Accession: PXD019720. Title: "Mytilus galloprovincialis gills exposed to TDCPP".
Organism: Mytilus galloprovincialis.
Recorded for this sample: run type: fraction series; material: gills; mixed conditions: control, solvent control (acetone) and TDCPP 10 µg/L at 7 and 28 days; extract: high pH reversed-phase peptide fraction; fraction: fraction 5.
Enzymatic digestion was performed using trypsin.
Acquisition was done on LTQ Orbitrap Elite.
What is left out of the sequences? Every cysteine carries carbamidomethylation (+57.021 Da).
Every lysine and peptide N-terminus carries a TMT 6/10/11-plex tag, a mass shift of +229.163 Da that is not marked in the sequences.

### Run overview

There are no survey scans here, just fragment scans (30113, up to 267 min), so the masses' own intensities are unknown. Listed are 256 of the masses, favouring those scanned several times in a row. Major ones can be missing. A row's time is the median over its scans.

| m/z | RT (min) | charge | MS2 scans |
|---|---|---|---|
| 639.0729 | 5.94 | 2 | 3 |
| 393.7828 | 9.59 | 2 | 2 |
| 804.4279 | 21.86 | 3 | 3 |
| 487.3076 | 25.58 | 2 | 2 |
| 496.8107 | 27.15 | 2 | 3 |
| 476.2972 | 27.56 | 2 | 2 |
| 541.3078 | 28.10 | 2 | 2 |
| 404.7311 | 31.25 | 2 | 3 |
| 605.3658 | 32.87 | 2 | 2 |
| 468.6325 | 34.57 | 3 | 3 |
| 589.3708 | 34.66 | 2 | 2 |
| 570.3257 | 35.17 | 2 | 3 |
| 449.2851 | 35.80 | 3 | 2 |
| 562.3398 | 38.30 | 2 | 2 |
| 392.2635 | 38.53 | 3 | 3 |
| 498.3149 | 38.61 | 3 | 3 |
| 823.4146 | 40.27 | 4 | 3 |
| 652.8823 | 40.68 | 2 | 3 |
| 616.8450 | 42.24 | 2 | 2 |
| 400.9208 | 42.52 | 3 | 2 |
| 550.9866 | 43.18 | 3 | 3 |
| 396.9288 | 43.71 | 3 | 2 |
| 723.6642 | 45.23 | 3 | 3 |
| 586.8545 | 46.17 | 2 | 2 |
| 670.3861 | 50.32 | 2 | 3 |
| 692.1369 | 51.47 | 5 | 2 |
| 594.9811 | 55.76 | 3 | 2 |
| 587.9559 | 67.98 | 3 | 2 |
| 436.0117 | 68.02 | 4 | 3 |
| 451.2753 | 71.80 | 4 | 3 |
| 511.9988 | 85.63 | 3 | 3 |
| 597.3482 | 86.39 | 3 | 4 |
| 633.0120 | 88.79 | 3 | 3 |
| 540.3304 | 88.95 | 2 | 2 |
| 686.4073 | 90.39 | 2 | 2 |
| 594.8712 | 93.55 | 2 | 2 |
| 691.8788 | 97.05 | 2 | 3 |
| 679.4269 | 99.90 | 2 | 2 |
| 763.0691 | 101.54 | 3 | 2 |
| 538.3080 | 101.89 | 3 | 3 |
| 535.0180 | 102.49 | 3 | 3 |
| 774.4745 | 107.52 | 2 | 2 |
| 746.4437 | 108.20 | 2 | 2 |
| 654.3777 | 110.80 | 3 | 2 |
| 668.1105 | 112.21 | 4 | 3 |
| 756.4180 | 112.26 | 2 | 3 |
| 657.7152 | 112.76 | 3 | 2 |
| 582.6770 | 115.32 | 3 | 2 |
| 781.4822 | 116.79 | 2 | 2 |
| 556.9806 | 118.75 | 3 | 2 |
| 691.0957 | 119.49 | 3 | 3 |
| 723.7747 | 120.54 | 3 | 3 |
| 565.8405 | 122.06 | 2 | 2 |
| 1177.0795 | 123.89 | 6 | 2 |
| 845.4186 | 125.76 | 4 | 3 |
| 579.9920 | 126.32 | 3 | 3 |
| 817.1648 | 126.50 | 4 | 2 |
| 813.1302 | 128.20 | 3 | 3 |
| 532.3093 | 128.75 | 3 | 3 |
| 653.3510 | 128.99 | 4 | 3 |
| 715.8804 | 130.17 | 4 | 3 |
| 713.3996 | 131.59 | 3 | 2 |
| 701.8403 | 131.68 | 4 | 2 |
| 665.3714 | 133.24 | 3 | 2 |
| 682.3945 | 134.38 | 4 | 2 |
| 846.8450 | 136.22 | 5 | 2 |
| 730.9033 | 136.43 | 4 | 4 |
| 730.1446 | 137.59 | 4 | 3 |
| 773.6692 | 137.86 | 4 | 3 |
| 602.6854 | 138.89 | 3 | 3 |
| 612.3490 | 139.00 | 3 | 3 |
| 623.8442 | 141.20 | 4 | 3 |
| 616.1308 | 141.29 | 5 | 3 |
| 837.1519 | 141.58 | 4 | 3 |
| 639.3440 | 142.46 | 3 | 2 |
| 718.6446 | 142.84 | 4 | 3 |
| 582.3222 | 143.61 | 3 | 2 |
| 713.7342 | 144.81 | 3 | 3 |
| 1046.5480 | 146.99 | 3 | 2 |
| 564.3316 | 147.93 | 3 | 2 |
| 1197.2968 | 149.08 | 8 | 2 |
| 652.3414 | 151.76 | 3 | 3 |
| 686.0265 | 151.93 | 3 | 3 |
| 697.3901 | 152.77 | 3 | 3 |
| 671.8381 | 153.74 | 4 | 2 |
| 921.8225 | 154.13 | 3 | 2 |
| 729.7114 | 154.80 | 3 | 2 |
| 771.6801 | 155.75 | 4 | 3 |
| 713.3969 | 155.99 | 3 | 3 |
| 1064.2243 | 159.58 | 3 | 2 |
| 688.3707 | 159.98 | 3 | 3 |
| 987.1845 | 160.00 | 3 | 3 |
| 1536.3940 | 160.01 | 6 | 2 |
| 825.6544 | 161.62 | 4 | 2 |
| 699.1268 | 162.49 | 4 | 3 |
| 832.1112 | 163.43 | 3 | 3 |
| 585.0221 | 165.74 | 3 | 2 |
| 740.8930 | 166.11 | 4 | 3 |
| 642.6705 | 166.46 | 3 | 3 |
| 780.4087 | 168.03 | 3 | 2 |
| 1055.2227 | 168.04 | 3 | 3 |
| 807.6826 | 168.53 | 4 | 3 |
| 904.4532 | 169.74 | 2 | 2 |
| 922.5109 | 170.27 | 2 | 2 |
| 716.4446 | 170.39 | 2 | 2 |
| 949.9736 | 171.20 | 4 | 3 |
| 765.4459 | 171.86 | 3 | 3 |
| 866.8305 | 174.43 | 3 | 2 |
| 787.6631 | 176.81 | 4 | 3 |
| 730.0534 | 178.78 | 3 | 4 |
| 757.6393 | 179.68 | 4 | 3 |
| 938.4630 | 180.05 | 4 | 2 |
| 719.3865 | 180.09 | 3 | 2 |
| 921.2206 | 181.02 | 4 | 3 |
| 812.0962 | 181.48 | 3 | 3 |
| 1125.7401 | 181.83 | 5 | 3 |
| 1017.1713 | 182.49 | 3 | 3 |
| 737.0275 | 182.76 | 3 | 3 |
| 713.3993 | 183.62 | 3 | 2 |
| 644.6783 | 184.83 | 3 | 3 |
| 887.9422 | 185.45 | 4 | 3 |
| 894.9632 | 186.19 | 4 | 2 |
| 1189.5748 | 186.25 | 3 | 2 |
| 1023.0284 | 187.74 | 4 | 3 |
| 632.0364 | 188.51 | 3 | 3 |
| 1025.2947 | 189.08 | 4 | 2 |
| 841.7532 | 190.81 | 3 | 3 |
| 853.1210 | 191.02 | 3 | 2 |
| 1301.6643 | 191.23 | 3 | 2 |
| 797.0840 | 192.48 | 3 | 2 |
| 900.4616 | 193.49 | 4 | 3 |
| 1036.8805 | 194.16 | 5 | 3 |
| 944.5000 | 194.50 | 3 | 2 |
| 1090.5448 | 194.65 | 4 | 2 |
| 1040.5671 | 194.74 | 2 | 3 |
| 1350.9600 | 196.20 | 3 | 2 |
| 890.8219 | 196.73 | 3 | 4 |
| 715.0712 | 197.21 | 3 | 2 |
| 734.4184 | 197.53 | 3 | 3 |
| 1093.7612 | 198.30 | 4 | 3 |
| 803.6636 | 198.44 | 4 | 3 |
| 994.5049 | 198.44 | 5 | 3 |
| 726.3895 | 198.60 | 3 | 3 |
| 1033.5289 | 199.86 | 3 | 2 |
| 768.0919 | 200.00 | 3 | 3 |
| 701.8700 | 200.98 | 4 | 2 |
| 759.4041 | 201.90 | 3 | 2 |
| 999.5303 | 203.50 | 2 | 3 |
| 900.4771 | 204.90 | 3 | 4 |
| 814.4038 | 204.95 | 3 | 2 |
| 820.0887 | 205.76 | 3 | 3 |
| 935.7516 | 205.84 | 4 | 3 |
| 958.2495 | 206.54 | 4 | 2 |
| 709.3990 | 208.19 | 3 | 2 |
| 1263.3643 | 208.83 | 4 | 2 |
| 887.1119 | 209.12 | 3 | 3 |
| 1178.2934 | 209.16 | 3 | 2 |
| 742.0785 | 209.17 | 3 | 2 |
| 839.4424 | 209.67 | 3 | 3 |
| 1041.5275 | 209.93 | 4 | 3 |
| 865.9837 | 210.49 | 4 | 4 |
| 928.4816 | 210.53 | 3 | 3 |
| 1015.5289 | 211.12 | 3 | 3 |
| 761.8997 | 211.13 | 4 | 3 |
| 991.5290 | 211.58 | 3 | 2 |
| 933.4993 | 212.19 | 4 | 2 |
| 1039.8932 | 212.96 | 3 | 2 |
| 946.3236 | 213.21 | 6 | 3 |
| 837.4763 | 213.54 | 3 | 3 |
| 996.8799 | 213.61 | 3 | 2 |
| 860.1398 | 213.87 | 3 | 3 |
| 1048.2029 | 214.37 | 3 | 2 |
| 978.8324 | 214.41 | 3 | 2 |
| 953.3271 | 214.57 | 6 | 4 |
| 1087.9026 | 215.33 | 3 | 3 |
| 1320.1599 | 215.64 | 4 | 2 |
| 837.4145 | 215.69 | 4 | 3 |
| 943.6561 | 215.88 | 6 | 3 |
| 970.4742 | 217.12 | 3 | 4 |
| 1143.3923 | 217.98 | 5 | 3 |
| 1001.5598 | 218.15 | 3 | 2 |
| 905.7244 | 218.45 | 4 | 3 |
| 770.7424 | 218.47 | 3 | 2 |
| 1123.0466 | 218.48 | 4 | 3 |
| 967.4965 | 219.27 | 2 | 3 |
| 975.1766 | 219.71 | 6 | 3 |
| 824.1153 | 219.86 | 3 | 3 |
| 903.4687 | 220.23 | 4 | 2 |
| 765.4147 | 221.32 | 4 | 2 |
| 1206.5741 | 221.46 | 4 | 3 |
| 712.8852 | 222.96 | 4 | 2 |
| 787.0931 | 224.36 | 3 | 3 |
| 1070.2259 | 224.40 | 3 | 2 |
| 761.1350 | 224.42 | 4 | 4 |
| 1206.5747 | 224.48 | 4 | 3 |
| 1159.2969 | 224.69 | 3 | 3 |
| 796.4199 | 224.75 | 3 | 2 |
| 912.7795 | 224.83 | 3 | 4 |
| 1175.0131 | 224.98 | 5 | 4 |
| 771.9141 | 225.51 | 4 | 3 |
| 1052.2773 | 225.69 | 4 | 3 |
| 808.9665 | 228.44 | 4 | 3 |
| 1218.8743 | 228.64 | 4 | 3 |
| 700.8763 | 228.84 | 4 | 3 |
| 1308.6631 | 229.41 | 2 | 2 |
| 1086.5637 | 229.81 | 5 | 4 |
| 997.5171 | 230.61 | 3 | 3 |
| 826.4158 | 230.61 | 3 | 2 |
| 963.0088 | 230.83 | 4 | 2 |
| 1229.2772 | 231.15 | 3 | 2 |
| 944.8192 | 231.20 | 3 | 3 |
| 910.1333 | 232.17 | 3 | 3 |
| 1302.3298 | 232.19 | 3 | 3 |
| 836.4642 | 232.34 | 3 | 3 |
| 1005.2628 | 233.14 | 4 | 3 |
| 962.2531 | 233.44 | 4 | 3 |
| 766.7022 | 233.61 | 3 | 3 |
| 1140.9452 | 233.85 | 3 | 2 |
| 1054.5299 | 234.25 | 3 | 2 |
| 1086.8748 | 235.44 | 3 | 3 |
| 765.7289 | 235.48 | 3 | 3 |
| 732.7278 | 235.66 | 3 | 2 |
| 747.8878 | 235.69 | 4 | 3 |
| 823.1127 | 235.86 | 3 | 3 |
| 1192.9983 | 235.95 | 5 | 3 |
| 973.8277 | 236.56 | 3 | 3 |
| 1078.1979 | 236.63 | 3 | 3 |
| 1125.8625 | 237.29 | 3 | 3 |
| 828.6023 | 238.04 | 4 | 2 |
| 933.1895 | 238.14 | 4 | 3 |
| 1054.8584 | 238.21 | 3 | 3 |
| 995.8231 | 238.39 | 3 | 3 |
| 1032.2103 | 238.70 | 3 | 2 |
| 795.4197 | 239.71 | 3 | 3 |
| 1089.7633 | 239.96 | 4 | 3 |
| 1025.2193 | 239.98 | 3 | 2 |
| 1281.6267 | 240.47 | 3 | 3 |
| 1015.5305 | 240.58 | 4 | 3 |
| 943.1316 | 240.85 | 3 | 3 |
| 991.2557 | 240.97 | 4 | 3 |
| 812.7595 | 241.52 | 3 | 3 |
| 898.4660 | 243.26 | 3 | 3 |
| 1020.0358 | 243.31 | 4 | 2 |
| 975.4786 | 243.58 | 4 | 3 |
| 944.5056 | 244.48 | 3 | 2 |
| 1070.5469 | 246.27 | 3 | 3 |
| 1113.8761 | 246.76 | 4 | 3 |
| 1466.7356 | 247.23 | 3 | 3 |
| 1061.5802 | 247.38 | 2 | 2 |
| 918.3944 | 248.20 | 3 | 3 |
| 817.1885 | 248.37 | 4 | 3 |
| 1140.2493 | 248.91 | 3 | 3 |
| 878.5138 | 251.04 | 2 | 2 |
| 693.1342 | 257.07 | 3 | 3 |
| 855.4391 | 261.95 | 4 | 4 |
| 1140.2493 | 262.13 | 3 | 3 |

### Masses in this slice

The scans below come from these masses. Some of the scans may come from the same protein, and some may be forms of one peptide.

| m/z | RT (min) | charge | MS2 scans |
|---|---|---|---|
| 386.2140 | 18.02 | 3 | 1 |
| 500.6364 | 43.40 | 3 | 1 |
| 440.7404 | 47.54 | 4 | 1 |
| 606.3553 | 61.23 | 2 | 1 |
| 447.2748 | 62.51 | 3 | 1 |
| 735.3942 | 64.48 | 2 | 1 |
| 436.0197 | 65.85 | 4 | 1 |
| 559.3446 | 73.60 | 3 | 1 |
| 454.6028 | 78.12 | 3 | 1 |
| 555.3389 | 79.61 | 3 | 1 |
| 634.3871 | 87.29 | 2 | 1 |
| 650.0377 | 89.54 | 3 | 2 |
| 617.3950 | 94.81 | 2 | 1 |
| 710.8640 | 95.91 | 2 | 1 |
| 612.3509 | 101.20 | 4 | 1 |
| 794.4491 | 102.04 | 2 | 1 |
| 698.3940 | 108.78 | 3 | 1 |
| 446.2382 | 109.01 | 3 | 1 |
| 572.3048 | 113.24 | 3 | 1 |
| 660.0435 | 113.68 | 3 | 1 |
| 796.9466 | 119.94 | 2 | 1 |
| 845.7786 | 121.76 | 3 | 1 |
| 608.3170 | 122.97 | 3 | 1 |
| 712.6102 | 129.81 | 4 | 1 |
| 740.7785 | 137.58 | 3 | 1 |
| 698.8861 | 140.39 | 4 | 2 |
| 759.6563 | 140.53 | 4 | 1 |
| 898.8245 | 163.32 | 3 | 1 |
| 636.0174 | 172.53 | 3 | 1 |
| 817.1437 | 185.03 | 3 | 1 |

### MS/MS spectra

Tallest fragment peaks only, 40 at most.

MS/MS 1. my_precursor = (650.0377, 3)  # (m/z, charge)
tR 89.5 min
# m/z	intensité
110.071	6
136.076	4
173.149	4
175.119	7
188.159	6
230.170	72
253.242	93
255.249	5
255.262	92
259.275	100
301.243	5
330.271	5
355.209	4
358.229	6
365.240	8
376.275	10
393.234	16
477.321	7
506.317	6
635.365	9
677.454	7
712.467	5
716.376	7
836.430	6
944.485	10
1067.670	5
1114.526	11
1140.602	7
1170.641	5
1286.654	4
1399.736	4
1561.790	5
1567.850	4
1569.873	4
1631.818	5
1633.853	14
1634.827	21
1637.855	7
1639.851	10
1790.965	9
Annotated peaks: 376.275 -> y1; 477.321 -> y2; 393.234 -> b1; 506.317 -> b2; 635.365 -> b3; 836.430 -> b5; 1114.526 -> b7; 365.240 -> a1; 136.076 -> imm. Y; 230.170 -> intact tag
Assignment: YLENSYDKTK (90%)
Protein: ODAD1 central coiled coil region domain-containing protein (MGAL_10B011298, A0A8B6CX54)

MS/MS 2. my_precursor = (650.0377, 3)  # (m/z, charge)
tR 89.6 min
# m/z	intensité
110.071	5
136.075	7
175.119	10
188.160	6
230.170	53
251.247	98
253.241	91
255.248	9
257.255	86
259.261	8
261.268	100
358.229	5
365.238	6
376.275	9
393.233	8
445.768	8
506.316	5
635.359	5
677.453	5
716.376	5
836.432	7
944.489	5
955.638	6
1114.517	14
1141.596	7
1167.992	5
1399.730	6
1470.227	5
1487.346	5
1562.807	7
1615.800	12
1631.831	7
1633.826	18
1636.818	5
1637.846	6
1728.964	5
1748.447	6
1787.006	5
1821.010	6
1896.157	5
The same precursor as scan 1 and at about the same time. Recurring here: that scan's b1, b2, b3, b5, b7 and y1.
Annotated peaks: 376.275 -> y1; 393.233 -> b1; 506.316 -> b2; 635.359 -> b3; 836.432 -> b5; 1114.517 -> b7; 365.238 -> a1; 136.075 -> imm. Y; 230.170 -> intact tag
Assignment: YLENSYDKTK (90%)
Protein: ODAD1 central coiled coil region domain-containing protein (MGAL_10B011298, A0A8B6CX54)

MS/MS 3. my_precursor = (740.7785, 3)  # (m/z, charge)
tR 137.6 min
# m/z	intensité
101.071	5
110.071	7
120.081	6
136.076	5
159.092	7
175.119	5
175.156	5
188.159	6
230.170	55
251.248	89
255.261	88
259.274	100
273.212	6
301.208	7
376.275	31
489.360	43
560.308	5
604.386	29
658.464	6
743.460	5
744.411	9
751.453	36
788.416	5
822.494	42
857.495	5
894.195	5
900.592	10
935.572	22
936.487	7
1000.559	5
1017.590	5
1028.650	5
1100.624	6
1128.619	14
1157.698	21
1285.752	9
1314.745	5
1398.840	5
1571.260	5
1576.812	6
Annotated peaks: 376.275 -> y1; 489.360 -> y2; 604.386 -> y3; 751.453 -> y4; 822.494 -> y5; 935.572 -> y6; 301.208 -> b1; 658.464 -> b2; 900.592 -> b4; 1028.650 -> b5; 1157.698 -> b6; 1285.752 -> b7; 1398.840 -> b8; 273.212 -> a1; 101.071 -> imm. Q; 120.081 -> imm. F; 230.170 -> intact tag
Assignment: AKLEQEQLAFDLK (99%)
Protein: Cilia- and flagella-associated protein 53 (MGAL_10B045798, A0A8B6BL13)

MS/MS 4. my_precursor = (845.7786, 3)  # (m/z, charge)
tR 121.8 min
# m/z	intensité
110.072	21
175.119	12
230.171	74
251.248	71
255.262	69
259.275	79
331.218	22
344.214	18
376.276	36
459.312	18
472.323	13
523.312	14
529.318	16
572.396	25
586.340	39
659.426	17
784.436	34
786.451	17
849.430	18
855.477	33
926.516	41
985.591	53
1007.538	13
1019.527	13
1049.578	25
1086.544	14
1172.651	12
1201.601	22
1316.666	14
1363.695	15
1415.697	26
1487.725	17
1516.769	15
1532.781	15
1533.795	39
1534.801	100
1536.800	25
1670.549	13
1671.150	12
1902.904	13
Annotated peaks: 376.276 -> y1; 523.312 -> y2; 1049.578 -> y7; 331.218 -> b1; 529.318 -> b3; 586.340 -> b4; 784.436 -> b6; 855.477 -> b7; 926.516 -> b8; 1086.544 -> b9; 1415.697 -> b12; 459.312 -> y2-CH4SO; 572.396 -> y3-CH4SO; 659.426 -> y4-CH4SO; 985.591 -> y7-CH4SO; 230.171 -> intact tag
Assignment: TPTGPTAACTLDAPTQSLM(+15.99)K (99%)
Protein: Poly [ADP-ribose] polymerase (MGAL_10B072802, A0A8B6CNC1)

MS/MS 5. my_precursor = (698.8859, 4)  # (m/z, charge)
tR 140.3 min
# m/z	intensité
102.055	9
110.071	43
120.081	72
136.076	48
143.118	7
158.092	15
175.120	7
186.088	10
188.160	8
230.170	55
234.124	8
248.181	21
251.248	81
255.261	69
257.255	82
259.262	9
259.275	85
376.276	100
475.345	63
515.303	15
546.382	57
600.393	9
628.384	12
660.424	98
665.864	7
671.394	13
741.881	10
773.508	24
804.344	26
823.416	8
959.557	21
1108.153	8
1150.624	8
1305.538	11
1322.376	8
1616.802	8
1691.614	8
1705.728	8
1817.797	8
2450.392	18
Annotated peaks: 376.276 -> y1; 475.345 -> y2; 546.382 -> y3; 660.424 -> y4; 773.508 -> y5; 959.557 -> b5; 741.881 -> b9^2; 823.416 -> b10^2; 158.092 -> int NA-CO; 186.088 -> int NA; 102.055 -> imm. E; 110.071 -> imm. H; 120.081 -> imm. F; 136.076 -> imm. Y; 230.170 -> intact tag
Assignment: DKAGEHEQEYLNFINAVK (90%)
Protein: Apoptosis inhibitor 5 (MGAL_10B004225, A0A8B6BZA9)

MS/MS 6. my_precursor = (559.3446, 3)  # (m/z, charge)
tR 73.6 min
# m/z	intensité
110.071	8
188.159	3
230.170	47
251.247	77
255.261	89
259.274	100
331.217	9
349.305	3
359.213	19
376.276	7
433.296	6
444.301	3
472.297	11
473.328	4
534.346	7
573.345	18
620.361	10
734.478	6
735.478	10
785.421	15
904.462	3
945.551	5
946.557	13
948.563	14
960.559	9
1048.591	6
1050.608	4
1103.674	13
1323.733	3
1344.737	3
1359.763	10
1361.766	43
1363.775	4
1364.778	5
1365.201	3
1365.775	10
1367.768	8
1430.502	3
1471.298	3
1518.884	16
Annotated peaks: 376.276 -> y1; 433.296 -> y2; 534.346 -> y3; 1103.674 -> y6; 359.213 -> b1; 472.297 -> b2; 573.345 -> b3; 785.421 -> b5; 331.217 -> a1; 444.301 -> a2; 230.170 -> intact tag
Assignment: ELTPDKTGK (99%)
Protein: LIM zinc-binding domain-containing protein (MGAL_10B005440, A0A8B6GV25)

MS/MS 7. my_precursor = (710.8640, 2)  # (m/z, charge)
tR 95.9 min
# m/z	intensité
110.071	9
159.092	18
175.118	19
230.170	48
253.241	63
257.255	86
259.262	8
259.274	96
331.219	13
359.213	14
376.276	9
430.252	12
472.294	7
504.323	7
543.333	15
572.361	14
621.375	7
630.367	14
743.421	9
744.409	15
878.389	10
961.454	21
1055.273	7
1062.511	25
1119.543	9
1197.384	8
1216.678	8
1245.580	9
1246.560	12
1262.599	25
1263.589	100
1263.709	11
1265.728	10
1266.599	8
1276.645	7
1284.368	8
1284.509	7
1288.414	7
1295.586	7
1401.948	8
Annotated peaks: 175.118 -> y1; 878.389 -> y7; 1062.511 -> y9; 359.213 -> b1; 430.252 -> b2; 543.333 -> b3; 630.367 -> b4; 744.409 -> b5; 961.454 -> b7; 331.219 -> a1; 159.092 -> imm. W; 230.170 -> intact tag
Assignment: EAISNCGWVR (99%)
Protein: SH3-domain binding protein 2 (MGAL_10B007738, A0A8B6DLQ6)

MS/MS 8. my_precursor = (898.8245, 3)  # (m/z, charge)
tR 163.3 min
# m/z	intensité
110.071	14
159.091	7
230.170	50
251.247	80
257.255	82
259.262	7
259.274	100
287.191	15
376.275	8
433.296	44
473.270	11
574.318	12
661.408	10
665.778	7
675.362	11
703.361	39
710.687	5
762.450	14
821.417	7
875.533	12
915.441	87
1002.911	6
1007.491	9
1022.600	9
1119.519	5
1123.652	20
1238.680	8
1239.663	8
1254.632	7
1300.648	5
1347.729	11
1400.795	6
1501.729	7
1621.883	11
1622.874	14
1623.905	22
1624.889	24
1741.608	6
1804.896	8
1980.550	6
Annotated peaks: 376.275 -> y1; 433.296 -> y2; 661.408 -> y4; 762.450 -> y5; 875.533 -> y6; 1022.600 -> y7; 1123.652 -> y8; 1238.680 -> y9; 287.191 -> b1; 473.270 -> b2; 574.318 -> b3; 703.361 -> b4; 915.441 -> b6; 675.362 -> a4; 1347.729 -> parent^2; 159.091 -> imm. W; 230.170 -> intact tag
Assignment: GWTEPDPSKDTFLTLDGK (99%)
Protein: Poly [ADP-ribose] polymerase (MGAL_10B072802, A0A8B6CNC1)

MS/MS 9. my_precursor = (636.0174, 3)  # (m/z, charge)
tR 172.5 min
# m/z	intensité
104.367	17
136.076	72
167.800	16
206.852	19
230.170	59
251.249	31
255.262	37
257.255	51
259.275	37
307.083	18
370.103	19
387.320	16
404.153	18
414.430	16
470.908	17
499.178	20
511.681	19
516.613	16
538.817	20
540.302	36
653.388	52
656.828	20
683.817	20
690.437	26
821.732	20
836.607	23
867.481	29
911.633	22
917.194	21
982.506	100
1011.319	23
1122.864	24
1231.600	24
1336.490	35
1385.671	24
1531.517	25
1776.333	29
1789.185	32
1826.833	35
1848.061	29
Annotated peaks: 690.437 -> y4; 540.302 -> b2; 653.388 -> b3; 867.481 -> b5; 982.506 -> b6; 136.076 -> imm. Y; 230.170 -> intact tag
Assignment: YFLVDDYASLNK (90%)
Protein: Dynein heavy chain, axonemal (MGAL_10B018576, A0A8B6FGA8)

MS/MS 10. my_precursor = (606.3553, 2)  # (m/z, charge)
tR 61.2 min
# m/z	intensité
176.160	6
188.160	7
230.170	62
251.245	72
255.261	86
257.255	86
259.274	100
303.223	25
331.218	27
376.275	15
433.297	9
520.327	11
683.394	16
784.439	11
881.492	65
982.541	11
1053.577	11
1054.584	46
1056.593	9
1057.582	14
Annotated peaks: 376.275 -> y1; 433.297 -> y2; 520.327 -> y3; 683.394 -> y4; 784.439 -> y5; 881.492 -> y6; 331.218 -> b1; 303.223 -> a1; 230.170 -> intact tag
Assignment: TPTYSGK (99%)
Protein: Ankyrin (MGAL_10B052103, A0A8B6H9A3)

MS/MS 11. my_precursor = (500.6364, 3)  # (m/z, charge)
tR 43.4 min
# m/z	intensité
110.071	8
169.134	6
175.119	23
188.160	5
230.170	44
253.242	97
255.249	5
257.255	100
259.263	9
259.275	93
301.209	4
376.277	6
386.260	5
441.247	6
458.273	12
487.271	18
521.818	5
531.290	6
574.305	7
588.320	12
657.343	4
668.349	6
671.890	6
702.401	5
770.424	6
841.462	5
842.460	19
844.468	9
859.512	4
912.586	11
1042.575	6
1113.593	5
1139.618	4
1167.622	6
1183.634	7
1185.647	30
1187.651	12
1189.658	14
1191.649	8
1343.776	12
Annotated peaks: 175.119 -> y1; 458.273 -> y4; 912.586 -> y6; 301.209 -> b1; 487.271 -> b3; 588.320 -> b4; 521.818 -> b6^2; 441.247 -> y4-NH3; 230.170 -> intact tag
Assignment: AGETPKPVSR (90%)
Protein: LIM zinc-binding domain-containing protein (MGAL_10B005440, A0A8B6GV25)

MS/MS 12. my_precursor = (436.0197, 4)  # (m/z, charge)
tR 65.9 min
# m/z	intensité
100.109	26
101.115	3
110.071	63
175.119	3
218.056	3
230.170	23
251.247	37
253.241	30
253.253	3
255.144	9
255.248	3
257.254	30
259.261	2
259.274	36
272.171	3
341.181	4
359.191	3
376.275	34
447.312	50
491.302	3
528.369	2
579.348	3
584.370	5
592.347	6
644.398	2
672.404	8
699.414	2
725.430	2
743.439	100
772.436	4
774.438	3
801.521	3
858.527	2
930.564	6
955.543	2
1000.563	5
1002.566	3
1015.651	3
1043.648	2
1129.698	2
Annotated peaks: 376.275 -> y1; 447.312 -> y2; 584.370 -> y3; 801.521 -> b3; 930.564 -> b4; 1043.648 -> b5; 579.348 -> b6^2; 1015.651 -> a5; 110.071 -> imm. H; 230.170 -> intact tag
Assignment: VKDELNHAK (99%)
Protein: Cilia- and flagella-associated protein 53 (MGAL_10B045798, A0A8B6BL13)

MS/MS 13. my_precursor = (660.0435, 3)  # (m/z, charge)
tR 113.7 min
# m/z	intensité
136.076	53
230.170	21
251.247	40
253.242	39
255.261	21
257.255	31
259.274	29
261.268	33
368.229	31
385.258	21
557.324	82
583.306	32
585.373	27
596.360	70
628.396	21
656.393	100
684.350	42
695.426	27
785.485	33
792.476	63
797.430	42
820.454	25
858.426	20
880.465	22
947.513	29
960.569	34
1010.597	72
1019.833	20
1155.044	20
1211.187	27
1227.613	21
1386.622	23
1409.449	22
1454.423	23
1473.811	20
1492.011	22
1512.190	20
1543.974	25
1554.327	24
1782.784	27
Annotated peaks: 596.360 -> y3; 695.426 -> y4; 792.476 -> y5; 960.569 -> y7; 557.324 -> b5; 656.393 -> b6; 947.513 -> b8; 628.396 -> a6; 136.076 -> imm. Y; 230.170 -> intact tag
Assignment: GAAGAVYQAPAPVYGK (90%)
Protein: Collagen, type IV, alpha (MGAL_10B056450, A0A8B6EZ83)
Likely co-fragmented peptide: HTDTLTAPQTVSLPLR, charge 3, m/z 660.38; its peaks: 583.306 -> b3; 585.373 -> y5; 684.350 -> b4; 785.485 -> y7; 797.430 -> b5; 1010.597 -> y9

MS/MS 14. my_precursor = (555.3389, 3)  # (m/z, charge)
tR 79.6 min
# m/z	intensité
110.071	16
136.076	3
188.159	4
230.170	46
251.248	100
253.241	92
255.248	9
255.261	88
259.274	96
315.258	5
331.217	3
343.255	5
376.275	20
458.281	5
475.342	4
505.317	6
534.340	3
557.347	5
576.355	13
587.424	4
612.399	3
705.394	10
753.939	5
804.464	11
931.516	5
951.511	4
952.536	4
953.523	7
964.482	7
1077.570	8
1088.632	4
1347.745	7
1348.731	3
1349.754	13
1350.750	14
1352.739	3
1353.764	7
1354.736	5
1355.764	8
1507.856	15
Annotated peaks: 376.275 -> y1; 505.317 -> y2; 576.355 -> y3; 705.394 -> y4; 804.464 -> y5; 964.482 -> y6; 1077.570 -> y7; 587.424 -> b1; 1088.632 -> b5; 230.170 -> intact tag
Assignment: KLCVEAEK (90%)
Protein: ODAD1 central coiled coil region domain-containing protein (MGAL_10B011298, A0A8B6CX54)

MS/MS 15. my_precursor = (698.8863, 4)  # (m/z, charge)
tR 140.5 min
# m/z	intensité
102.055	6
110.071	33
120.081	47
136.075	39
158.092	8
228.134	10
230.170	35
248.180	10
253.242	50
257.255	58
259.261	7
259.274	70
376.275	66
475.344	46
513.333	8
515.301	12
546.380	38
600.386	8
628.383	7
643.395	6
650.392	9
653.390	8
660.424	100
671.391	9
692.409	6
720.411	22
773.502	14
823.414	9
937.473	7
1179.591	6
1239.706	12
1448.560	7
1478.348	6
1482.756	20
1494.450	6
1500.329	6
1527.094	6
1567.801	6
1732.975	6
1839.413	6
Same precursor as scan 5 and at about the same time. Recurring here: that scan's b10^2, y1, y2, y3 and y4.
Annotated peaks: 376.275 -> y1; 475.344 -> y2; 546.380 -> y3; 660.424 -> y4; 720.411 -> y10^2; 1482.756 -> b9; 823.414 -> b10^2; 643.395 -> y4-NH3; 228.134 -> int LN; 102.055 -> imm. E; 110.071 -> imm. H; 120.081 -> imm. F; 136.075 -> imm. Y; 230.170 -> intact tag
Assignment: DKAGEHEQEYLNFINAVK (90%)
Protein: Apoptosis inhibitor 5 (MGAL_10B004225, A0A8B6BZA9)

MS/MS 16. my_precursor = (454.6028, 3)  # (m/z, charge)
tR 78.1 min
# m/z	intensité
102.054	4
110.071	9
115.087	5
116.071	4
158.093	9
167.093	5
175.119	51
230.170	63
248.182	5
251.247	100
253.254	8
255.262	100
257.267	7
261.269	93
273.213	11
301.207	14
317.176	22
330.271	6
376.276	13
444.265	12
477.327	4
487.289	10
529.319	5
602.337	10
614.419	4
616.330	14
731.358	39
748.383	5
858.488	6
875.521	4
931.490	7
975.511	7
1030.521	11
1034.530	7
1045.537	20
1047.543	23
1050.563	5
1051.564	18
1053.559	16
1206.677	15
Annotated peaks: 175.119 -> y1; 875.521 -> y5; 301.207 -> b1; 487.289 -> b2; 616.330 -> b3; 731.358 -> b4; 158.093 -> y1-NH3; 614.419 -> y3-NH3; 858.488 -> y5-NH3; 273.213 -> a1; 602.337 -> int EDK; 102.054 -> imm. E; 230.170 -> intact tag
Assignment: AWEDKVR (99%)
Protein: Cilia- and flagella-associated protein 53 (MGAL_10B045798, A0A8B6BL13)

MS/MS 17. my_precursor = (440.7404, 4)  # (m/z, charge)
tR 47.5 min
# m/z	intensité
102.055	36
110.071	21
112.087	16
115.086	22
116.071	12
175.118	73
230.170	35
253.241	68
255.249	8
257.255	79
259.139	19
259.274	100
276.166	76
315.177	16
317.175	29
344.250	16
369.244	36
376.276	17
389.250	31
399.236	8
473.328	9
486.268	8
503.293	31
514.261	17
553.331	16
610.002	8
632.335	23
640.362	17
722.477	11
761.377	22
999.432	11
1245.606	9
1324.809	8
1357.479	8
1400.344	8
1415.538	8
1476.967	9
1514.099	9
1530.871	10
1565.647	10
Annotated peaks: 175.118 -> y1; 276.166 -> y2; 389.250 -> y3; 503.293 -> y4; 632.335 -> y5; 761.377 -> y6; 259.139 -> y2-NH3; 486.268 -> y4-NH3; 553.331 -> b3-NH3; 640.362 -> b4-NH3; 102.055 -> imm. E; 112.087 -> imm. R-NH3; 230.170 -> intact tag
Assignment: RPSSWREENITR (99%)
Protein: Peptidyl-prolyl cis-trans isomerase (MGAL_10B016278, A0A8B6C609)

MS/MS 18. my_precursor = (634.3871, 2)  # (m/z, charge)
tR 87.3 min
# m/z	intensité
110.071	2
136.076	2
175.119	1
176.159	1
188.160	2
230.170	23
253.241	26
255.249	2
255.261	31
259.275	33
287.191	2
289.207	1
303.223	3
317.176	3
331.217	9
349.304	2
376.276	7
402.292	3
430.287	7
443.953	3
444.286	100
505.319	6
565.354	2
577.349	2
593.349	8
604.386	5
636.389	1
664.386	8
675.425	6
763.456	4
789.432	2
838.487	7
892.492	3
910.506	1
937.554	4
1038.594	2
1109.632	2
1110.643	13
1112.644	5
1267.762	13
Annotated peaks: 376.276 -> y1; 505.319 -> y2; 604.386 -> y3; 675.425 -> y4; 838.487 -> y5; 937.554 -> y6; 331.217 -> b1; 430.287 -> b2; 593.349 -> b3; 664.386 -> b4; 763.456 -> b5; 892.492 -> b6; 303.223 -> a1; 402.292 -> a2; 565.354 -> a3; 636.389 -> a4; 1267.762 -> parent; 136.076 -> imm. Y; 230.170 -> intact tag
Assignment: TVYAVEK (90%)
Protein: LIM zinc-binding domain-containing protein (MGAL_10B005440, A0A8B6GV25)

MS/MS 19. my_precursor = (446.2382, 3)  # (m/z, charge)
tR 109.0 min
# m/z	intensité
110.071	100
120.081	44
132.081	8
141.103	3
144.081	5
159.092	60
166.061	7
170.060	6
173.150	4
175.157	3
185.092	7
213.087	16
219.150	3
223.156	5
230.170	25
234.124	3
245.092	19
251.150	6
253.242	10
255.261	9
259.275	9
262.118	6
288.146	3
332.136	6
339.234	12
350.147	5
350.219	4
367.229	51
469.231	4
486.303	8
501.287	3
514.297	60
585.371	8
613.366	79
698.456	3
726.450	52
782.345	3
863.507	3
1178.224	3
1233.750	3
Annotated peaks: 262.118 -> y2; 367.229 -> b1; 514.297 -> b2; 613.366 -> b3; 726.450 -> b4; 863.507 -> b5; 339.234 -> a1; 486.303 -> a2; 585.371 -> a3; 698.456 -> a4; 185.092 -> int PD-CO; 213.087 -> int PD; 223.156 -> int IH-CO; 251.150 -> int IH; 350.147 -> int HPD; 350.219 -> int VIH; 110.071 -> imm. H; 120.081 -> imm. F; 159.092 -> imm. W; 230.170 -> intact tag
Assignment: HFVIHPDWG (99%)
Protein: Uncharacterized protein (MGAL_10B033650, A0A8B6G177)

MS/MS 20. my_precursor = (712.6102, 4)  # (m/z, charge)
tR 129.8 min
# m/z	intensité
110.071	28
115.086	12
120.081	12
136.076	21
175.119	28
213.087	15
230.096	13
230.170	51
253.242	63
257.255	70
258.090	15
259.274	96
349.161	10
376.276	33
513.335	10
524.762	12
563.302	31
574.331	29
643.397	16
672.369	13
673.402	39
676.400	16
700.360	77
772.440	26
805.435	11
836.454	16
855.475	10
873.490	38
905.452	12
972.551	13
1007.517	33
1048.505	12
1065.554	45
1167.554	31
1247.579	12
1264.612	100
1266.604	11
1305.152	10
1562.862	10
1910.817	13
Annotated peaks: 175.119 -> y1; 574.331 -> y5; 673.402 -> y6; 836.454 -> y7; 1007.517 -> y9; 1167.554 -> y10; 1264.612 -> y11; 563.302 -> b3; 700.360 -> b4; 1048.505 -> b7; 524.762 -> b7^2; 1247.579 -> y11-NH3; 672.369 -> a4; 213.087 -> int PD; 230.096 -> int PC-CO; 258.090 -> int PC; 349.161 -> int PHN; 110.071 -> imm. H; 120.081 -> imm. F; 136.076 -> imm. Y; 230.170 -> intact tag
Assignment: FGEHPHNIPDPLPCGNYVASQLR (90%)
Protein: Uncharacterized protein (MGAL_10B033650, A0A8B6G177)
Likely co-fragmented peptide: LNSVETVVPYEYHK, charge 3, m/z 712.73; its peaks: 376.276 -> y1; 513.335 -> y2; 643.397 -> b4; 676.400 -> y3; 772.440 -> b5; 805.435 -> y4; 873.490 -> b6; 972.551 -> b7; 1065.554 -> y6

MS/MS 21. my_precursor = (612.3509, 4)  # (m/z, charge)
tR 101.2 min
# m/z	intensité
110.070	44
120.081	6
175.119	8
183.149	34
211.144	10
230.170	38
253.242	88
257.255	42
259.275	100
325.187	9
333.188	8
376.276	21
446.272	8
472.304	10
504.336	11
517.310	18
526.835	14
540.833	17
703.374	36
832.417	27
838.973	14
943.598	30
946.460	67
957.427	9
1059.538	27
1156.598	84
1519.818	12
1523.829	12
Annotated peaks: 175.119 -> y1; 333.188 -> y3; 446.272 -> y4; 517.310 -> y5; 703.374 -> y7; 832.417 -> y8; 946.460 -> y9; 1059.538 -> y10; 1156.598 -> y11; 943.598 -> b4; 472.304 -> b4^2; 540.833 -> b5^2; 183.149 -> int PL-CO; 211.144 -> int PL; 325.187 -> int PLN; 110.070 -> imm. H; 230.170 -> intact tag
Assignment: EKLNHPLPLNEGEALASR (99%)
Protein: Ankyrin (MGAL_10B052103, A0A8B6H9A3)

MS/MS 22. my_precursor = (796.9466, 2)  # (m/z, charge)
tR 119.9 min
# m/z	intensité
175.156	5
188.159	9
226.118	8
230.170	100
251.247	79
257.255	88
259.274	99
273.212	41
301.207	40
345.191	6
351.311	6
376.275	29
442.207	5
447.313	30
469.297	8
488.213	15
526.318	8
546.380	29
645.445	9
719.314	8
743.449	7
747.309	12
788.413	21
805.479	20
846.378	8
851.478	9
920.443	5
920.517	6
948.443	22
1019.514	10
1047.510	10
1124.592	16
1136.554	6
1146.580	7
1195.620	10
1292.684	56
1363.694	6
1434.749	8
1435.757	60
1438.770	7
Annotated peaks: 376.275 -> y1; 447.313 -> y2; 546.380 -> y3; 645.445 -> y4; 805.479 -> y5; 1124.592 -> y8; 1292.684 -> y10; 301.207 -> b1; 469.297 -> b3; 526.318 -> b4; 788.413 -> b6; 948.443 -> b7; 1047.510 -> b8; 1146.580 -> b9; 273.212 -> a1; 920.443 -> a7; 1019.514 -> a8; 226.118 -> int PAG; 488.213 -> int PAGFD; 230.170 -> intact tag
Assignment: APAGFDCVVAK (99%)
Protein: Poly [ADP-ribose] polymerase (MGAL_10B072802, A0A8B6CNC1)

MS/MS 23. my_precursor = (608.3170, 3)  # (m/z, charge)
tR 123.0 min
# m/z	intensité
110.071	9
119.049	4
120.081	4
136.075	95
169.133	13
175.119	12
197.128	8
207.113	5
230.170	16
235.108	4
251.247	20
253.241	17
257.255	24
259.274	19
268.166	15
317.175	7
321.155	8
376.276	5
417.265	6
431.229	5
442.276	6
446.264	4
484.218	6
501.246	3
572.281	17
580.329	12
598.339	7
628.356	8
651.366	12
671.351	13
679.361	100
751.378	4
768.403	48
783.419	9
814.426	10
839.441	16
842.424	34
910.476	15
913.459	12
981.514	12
Annotated peaks: 175.119 -> y1; 501.246 -> y3; 572.281 -> y4; 671.351 -> y5; 768.403 -> y6; 839.441 -> y7; 910.476 -> y8; 981.514 -> y9; 679.361 -> b5; 842.424 -> b6; 913.459 -> b7; 321.155 -> y2-NH3; 484.218 -> y3-NH3; 751.378 -> y6-NH3; 417.265 -> a3; 651.366 -> a5; 814.426 -> a6; 169.133 -> int PV-CO; 197.128 -> int PV; 207.113 -> int AY-CO; 235.108 -> int AY; 268.166 -> int APV; 431.229 -> int PVAY; 136.075 -> imm. Y; 230.170 -> intact tag
Assignment: SGAYAYAAAPVAYYR (99%)
Protein: Collagen, type IV, alpha (MGAL_10B056450, A0A8B6EZ83)

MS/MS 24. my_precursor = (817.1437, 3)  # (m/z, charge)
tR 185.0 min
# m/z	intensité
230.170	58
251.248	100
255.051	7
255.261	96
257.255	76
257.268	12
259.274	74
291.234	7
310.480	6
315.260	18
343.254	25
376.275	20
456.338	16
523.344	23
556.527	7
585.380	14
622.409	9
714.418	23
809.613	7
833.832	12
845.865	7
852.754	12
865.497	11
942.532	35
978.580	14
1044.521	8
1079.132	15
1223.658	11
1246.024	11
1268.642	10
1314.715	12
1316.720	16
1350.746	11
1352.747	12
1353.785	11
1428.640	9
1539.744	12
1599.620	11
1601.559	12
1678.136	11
Annotated peaks: 376.275 -> y1; 523.344 -> y2; 622.409 -> y3; 865.497 -> y5; 978.580 -> y6; 343.254 -> b1; 456.338 -> b2; 585.380 -> b3; 714.418 -> b4; 942.532 -> b6; 315.260 -> a1; 230.170 -> intact tag
Assignment: LLEELDGKDLNEVFK (99%)
Protein: ODAD1 central coiled coil region domain-containing protein (MGAL_10B011298, A0A8B6CX54)

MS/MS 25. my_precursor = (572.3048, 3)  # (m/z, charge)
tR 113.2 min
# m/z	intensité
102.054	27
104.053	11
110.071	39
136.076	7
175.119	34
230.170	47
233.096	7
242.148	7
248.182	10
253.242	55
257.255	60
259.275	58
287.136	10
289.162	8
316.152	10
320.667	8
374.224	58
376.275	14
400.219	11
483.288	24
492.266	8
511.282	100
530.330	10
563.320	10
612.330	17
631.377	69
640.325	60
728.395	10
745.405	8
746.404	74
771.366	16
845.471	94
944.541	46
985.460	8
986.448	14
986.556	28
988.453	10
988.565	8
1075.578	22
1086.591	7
Annotated peaks: 175.119 -> y1; 530.330 -> y4; 631.377 -> y5; 746.404 -> y6; 845.471 -> y7; 944.541 -> y8; 1075.578 -> y9; 374.224 -> b2; 511.282 -> b3; 640.325 -> b4; 320.667 -> b4^2; 771.366 -> b5; 287.136 -> y2-NH3; 400.219 -> y3-NH3; 728.395 -> y6-H2O; 483.288 -> a3; 612.330 -> a4; 316.152 -> int VDT; 102.054 -> imm. E; 104.053 -> imm. M; 110.071 -> imm. H; 230.170 -> intact tag
Assignment: SGHEMVVDTLLER (99%)
Protein: Ankyrin (MGAL_10B052103, A0A8B6H9A3)

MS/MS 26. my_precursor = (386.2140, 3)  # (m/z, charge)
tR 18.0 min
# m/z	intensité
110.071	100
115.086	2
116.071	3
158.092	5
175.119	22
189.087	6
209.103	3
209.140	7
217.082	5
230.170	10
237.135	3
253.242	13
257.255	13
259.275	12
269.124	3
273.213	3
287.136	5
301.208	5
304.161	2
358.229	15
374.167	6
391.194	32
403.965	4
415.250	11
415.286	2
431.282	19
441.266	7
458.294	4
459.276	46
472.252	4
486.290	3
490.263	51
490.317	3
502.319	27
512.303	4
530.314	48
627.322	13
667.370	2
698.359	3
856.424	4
Annotated peaks: 175.119 -> y1; 304.161 -> y2; 391.194 -> y3; 490.263 -> y4; 627.322 -> y5; 698.359 -> y6; 856.424 -> y8; 301.208 -> b1; 358.229 -> b2; 459.276 -> b3; 530.314 -> b4; 667.370 -> b5; 158.092 -> y1-NH3; 287.136 -> y2-NH3; 374.167 -> y3-NH3; 472.252 -> y4-H2O; 441.266 -> b3-H2O; 512.303 -> b4-H2O; 273.213 -> a1; 431.282 -> a3; 502.319 -> a4; 189.087 -> int SE-CO; 209.103 -> int AH; 209.140 -> int HV-CO; 217.082 -> int SE; 237.135 -> int HV; 110.071 -> imm. H; 230.170 -> intact tag
Assignment: AGTAHVSER (99%)
Protein: LIM zinc-binding domain-containing protein (MGAL_10B005440, A0A8B6GV25)

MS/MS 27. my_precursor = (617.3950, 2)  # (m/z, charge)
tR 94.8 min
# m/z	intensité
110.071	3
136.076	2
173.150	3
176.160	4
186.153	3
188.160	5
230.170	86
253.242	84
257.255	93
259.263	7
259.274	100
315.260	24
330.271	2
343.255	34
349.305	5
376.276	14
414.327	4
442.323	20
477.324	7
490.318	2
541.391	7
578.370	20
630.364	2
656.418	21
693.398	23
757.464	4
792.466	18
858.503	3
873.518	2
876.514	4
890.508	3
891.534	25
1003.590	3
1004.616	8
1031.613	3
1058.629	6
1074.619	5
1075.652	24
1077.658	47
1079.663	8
Annotated peaks: 376.276 -> y1; 477.324 -> y2; 578.370 -> y3; 693.398 -> y4; 792.466 -> y5; 891.534 -> y6; 343.255 -> b1; 442.323 -> b2; 541.391 -> b3; 656.418 -> b4; 757.464 -> b5; 873.518 -> y6-H2O; 315.260 -> a1; 414.327 -> a2; 230.170 -> intact tag
Assignment: IVVDTTK (99%)
Protein: t-SNARE coiled-coil homology domain-containing protein (MGAL_10B058852, A0A8B6D756)

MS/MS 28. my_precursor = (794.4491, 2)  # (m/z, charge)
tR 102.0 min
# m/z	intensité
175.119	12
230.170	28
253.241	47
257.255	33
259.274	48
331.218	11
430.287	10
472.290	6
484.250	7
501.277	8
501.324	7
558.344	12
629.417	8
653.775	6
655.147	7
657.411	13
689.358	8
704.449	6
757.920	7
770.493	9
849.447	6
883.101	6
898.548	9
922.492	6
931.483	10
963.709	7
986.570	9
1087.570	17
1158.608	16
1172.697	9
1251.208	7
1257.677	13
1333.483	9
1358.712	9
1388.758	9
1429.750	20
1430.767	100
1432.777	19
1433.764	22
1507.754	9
Annotated peaks: 175.119 -> y1; 501.277 -> y4; 689.358 -> y6; 931.483 -> y8; 1087.570 -> y10; 1158.608 -> y11; 1257.677 -> y12; 331.218 -> b1; 430.287 -> b2; 501.324 -> b3; 558.344 -> b4; 657.411 -> b5; 770.493 -> b6; 986.570 -> b8; 484.250 -> y4-NH3; 629.417 -> a5; 230.170 -> intact tag
Assignment: TVAGVLESTPTQR (99%)
Protein: LIM zinc-binding domain-containing protein (MGAL_10B005440, A0A8B6GV25)

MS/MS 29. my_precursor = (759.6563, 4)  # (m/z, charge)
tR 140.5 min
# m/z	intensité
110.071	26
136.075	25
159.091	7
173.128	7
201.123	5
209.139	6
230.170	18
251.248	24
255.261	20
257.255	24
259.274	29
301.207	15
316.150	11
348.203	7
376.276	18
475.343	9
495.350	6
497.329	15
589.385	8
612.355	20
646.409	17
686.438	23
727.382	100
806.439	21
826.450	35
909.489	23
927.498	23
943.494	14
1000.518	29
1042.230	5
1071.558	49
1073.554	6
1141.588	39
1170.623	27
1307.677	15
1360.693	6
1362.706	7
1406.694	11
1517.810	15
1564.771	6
Annotated peaks: 376.276 -> y1; 475.343 -> y2; 589.385 -> y3; 646.409 -> y4; 806.439 -> y5; 943.494 -> y6; 1000.518 -> y7; 1071.558 -> y8; 1170.623 -> y9; 1307.677 -> y10; 1517.810 -> y12; 301.207 -> b1; 497.329 -> b3; 612.355 -> b4; 727.382 -> b5; 826.450 -> b6; 927.498 -> b7; 1141.588 -> b9; 909.489 -> b7-H2O; 173.128 -> int VT-CO; 201.123 -> int VT; 316.150 -> int DVT; 348.203 -> int PLH; 110.071 -> imm. H; 136.075 -> imm. Y; 230.170 -> intact tag
Assignment: APVDDVTVDYLTPLHVAGHCGNVK (99%)
Protein: Ankyrin (MGAL_10B052103, A0A8B6H9A3)

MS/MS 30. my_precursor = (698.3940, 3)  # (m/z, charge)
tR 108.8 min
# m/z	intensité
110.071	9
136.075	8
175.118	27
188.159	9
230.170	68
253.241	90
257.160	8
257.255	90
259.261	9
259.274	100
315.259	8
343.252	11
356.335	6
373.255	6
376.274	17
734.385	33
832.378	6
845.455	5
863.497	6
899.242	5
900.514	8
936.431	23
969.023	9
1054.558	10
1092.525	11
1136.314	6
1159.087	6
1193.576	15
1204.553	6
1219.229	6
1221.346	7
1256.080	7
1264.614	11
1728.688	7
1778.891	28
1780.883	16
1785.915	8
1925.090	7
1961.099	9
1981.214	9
Annotated peaks: 175.118 -> y1; 373.255 -> y3; 734.385 -> y6; 936.431 -> y8; 1092.525 -> y10; 1193.576 -> y11; 1264.614 -> y12; 343.252 -> b1; 257.160 -> y2-NH3; 832.378 -> y7-NH3; 315.259 -> a1; 230.170 -> intact tag
Assignment: IKEATGVSDTMEVVR (99%)
Protein: ODAD1 central coiled coil region domain-containing protein (MGAL_10B011298, A0A8B6CX54)

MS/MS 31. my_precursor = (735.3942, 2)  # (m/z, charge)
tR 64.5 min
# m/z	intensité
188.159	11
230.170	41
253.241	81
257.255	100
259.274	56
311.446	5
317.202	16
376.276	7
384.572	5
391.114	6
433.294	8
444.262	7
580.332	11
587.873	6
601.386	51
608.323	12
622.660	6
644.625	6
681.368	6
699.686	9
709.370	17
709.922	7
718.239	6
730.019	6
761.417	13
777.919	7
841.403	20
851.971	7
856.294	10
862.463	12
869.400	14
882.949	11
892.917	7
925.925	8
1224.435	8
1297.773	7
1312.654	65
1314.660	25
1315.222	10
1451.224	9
Annotated peaks: 376.276 -> y1; 433.294 -> y2; 601.386 -> y4; 761.417 -> y5; 862.463 -> y6; 317.202 -> b1; 608.323 -> b4; 709.370 -> b5; 869.400 -> b6; 580.332 -> a4; 841.403 -> a6; 230.170 -> intact tag
Assignment: SAGYTCPAGK (99%)
Protein: Poly [ADP-ribose] polymerase (MGAL_10B072802, A0A8B6CNC1)

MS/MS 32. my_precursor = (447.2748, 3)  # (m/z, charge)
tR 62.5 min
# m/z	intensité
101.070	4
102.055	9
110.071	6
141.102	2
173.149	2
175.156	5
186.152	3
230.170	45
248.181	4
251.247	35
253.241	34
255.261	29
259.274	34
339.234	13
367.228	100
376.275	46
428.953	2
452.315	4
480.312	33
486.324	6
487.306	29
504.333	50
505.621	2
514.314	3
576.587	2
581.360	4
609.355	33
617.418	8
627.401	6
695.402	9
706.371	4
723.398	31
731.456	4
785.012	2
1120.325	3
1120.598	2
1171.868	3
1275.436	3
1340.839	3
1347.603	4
Annotated peaks: 376.275 -> y1; 504.333 -> y2; 617.418 -> y3; 731.456 -> y4; 367.228 -> b1; 480.312 -> b2; 609.355 -> b3; 723.398 -> b4; 486.324 -> y2-H2O; 706.371 -> b4-NH3; 339.234 -> a1; 452.315 -> a2; 581.360 -> a3; 695.402 -> a4; 101.070 -> imm. Q; 102.055 -> imm. E; 110.071 -> imm. H; 230.170 -> intact tag
Assignment: HLENLQK (98%)
Protein: ODAD1 central coiled coil region domain-containing protein (MGAL_10B011298, A0A8B6CX54)

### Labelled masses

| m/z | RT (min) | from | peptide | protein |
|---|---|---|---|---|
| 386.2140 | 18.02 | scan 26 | AGTAHVSER | LIM zinc-binding domain-containing protein (A0A8B6GV25) |
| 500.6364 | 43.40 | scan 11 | AGETPKPVSR | LIM zinc-binding domain-containing protein (A0A8B6GV25) |
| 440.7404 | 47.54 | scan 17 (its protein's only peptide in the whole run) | RPSSWREENITR | Peptidyl-prolyl cis-trans isomerase (A0A8B6C609) (rests on one peptide) |
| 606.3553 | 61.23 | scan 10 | TPTYSGK | Ankyrin (A0A8B6H9A3) |
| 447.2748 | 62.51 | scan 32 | HLENLQK | ODAD1 central coiled coil region domain-containing protein (A0A8B6CX54) |
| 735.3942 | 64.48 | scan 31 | SAGYTCPAGK | Poly [ADP-ribose] polymerase (A0A8B6CNC1) |
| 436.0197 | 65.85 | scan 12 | VKDELNHAK | Cilia- and flagella-associated protein 53 (A0A8B6BL13) |
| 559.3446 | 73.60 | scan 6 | ELTPDKTGK | LIM zinc-binding domain-containing protein (A0A8B6GV25) |
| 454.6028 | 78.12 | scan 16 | AWEDKVR | Cilia- and flagella-associated protein 53 (A0A8B6BL13) |
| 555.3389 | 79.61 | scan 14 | KLCVEAEK | ODAD1 central coiled coil region domain-containing protein (A0A8B6CX54) |
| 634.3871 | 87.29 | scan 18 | TVYAVEK | LIM zinc-binding domain-containing protein (A0A8B6GV25) |
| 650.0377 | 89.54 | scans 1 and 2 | YLENSYDKTK | ODAD1 central coiled coil region domain-containing protein (A0A8B6CX54) |
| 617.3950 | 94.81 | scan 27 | IVVDTTK | t-SNARE coiled-coil homology domain-containing protein (A0A8B6D756) |
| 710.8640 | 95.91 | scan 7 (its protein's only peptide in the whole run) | EAISNCGWVR | SH3-domain binding protein 2 (A0A8B6DLQ6) (rests on one peptide) |
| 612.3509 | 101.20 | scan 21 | EKLNHPLPLNEGEALASR | Ankyrin (A0A8B6H9A3) |
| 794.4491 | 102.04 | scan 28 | TVAGVLESTPTQR | LIM zinc-binding domain-containing protein (A0A8B6GV25) |
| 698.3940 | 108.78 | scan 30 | IKEATGVSDTMEVVR | ODAD1 central coiled coil region domain-containing protein (A0A8B6CX54) |
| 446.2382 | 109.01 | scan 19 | HFVIHPDWG | Uncharacterized protein (A0A8B6G177) |
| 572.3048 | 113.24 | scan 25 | SGHEMVVDTLLER | Ankyrin (A0A8B6H9A3) |
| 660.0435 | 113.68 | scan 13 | GAAGAVYQAPAPVYGK | Collagen, type IV, alpha (A0A8B6EZ83) |
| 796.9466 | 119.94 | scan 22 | APAGFDCVVAK | Poly [ADP-ribose] polymerase (A0A8B6CNC1) |
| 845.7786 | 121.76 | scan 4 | TPTGPTAACTLDAPTQSLM(+15.99)K | Poly [ADP-ribose] polymerase (A0A8B6CNC1) |
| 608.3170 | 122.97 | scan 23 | SGAYAYAAAPVAYYR | Collagen, type IV, alpha (A0A8B6EZ83) |
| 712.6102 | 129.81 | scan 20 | FGEHPHNIPDPLPCGNYVASQLR | Uncharacterized protein (A0A8B6G177) |
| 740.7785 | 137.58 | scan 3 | AKLEQEQLAFDLK | Cilia- and flagella-associated protein 53 (A0A8B6BL13) |
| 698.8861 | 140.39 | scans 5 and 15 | DKAGEHEQEYLNFINAVK | Apoptosis inhibitor 5 (A0A8B6BZA9) |
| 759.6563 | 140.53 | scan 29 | APVDDVTVDYLTPLHVAGHCGNVK | Ankyrin (A0A8B6H9A3) |
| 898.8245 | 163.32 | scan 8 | GWTEPDPSKDTFLTLDGK | Poly [ADP-ribose] polymerase (A0A8B6CNC1) |
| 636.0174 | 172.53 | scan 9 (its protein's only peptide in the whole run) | YFLVDDYASLNK | Dynein heavy chain, axonemal (A0A8B6FGA8) (rests on one peptide) |
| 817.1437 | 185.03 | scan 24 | LLEELDGKDLNEVFK | ODAD1 central coiled coil region domain-containing protein (A0A8B6CX54) |

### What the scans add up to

- Scans 1, 2, 14, 24, 30 and 32: 5 peptides of ODAD1 central coiled coil region domain-containing protein (MGAL_10B011298, A0A8B6CX54). These scans cover residues 158-167, 186-193, 310-324, 335-341 and 458-472 of its 566 residues.
- Scans 3, 12 and 16: 3 peptides of Cilia- and flagella-associated protein 53 (MGAL_10B045798, A0A8B6BL13). These scans cover residues 330-338, 417-423 and 444-456 of its 657 residues.
- Scans 4, 8, 22 and 31: 4 peptides of Poly [ADP-ribose] polymerase (MGAL_10B072802, A0A8B6CNC1). These scans cover residues 169-188, 420-429 and 456-484 of its 528 residues.
- Scans 6, 11, 18, 26 and 28: 5 peptides of LIM zinc-binding domain-containing protein (MGAL_10B005440, A0A8B6GV25). These scans cover residues 241-249, 252-260, 350-362, 578-587 and 631-637 of its 700 residues.
- Scans 10, 21, 25 and 29: 4 peptides of Ankyrin (MGAL_10B052103, A0A8B6H9A3). These scans cover residues 267-279, 314-337, 1107-1113 and 1163-1180 of its 1193 residues.
- Scans 13 and 23: 2 peptides of Collagen, type IV, alpha (MGAL_10B056450, A0A8B6EZ83). These scans cover residues 66-80 and 264-279 of its 292 residues.
- Scans 19 and 20: 2 peptides of Uncharacterized protein (MGAL_10B033650, A0A8B6G177). These scans cover residues 9-31 and 413-421 of its 421 residues.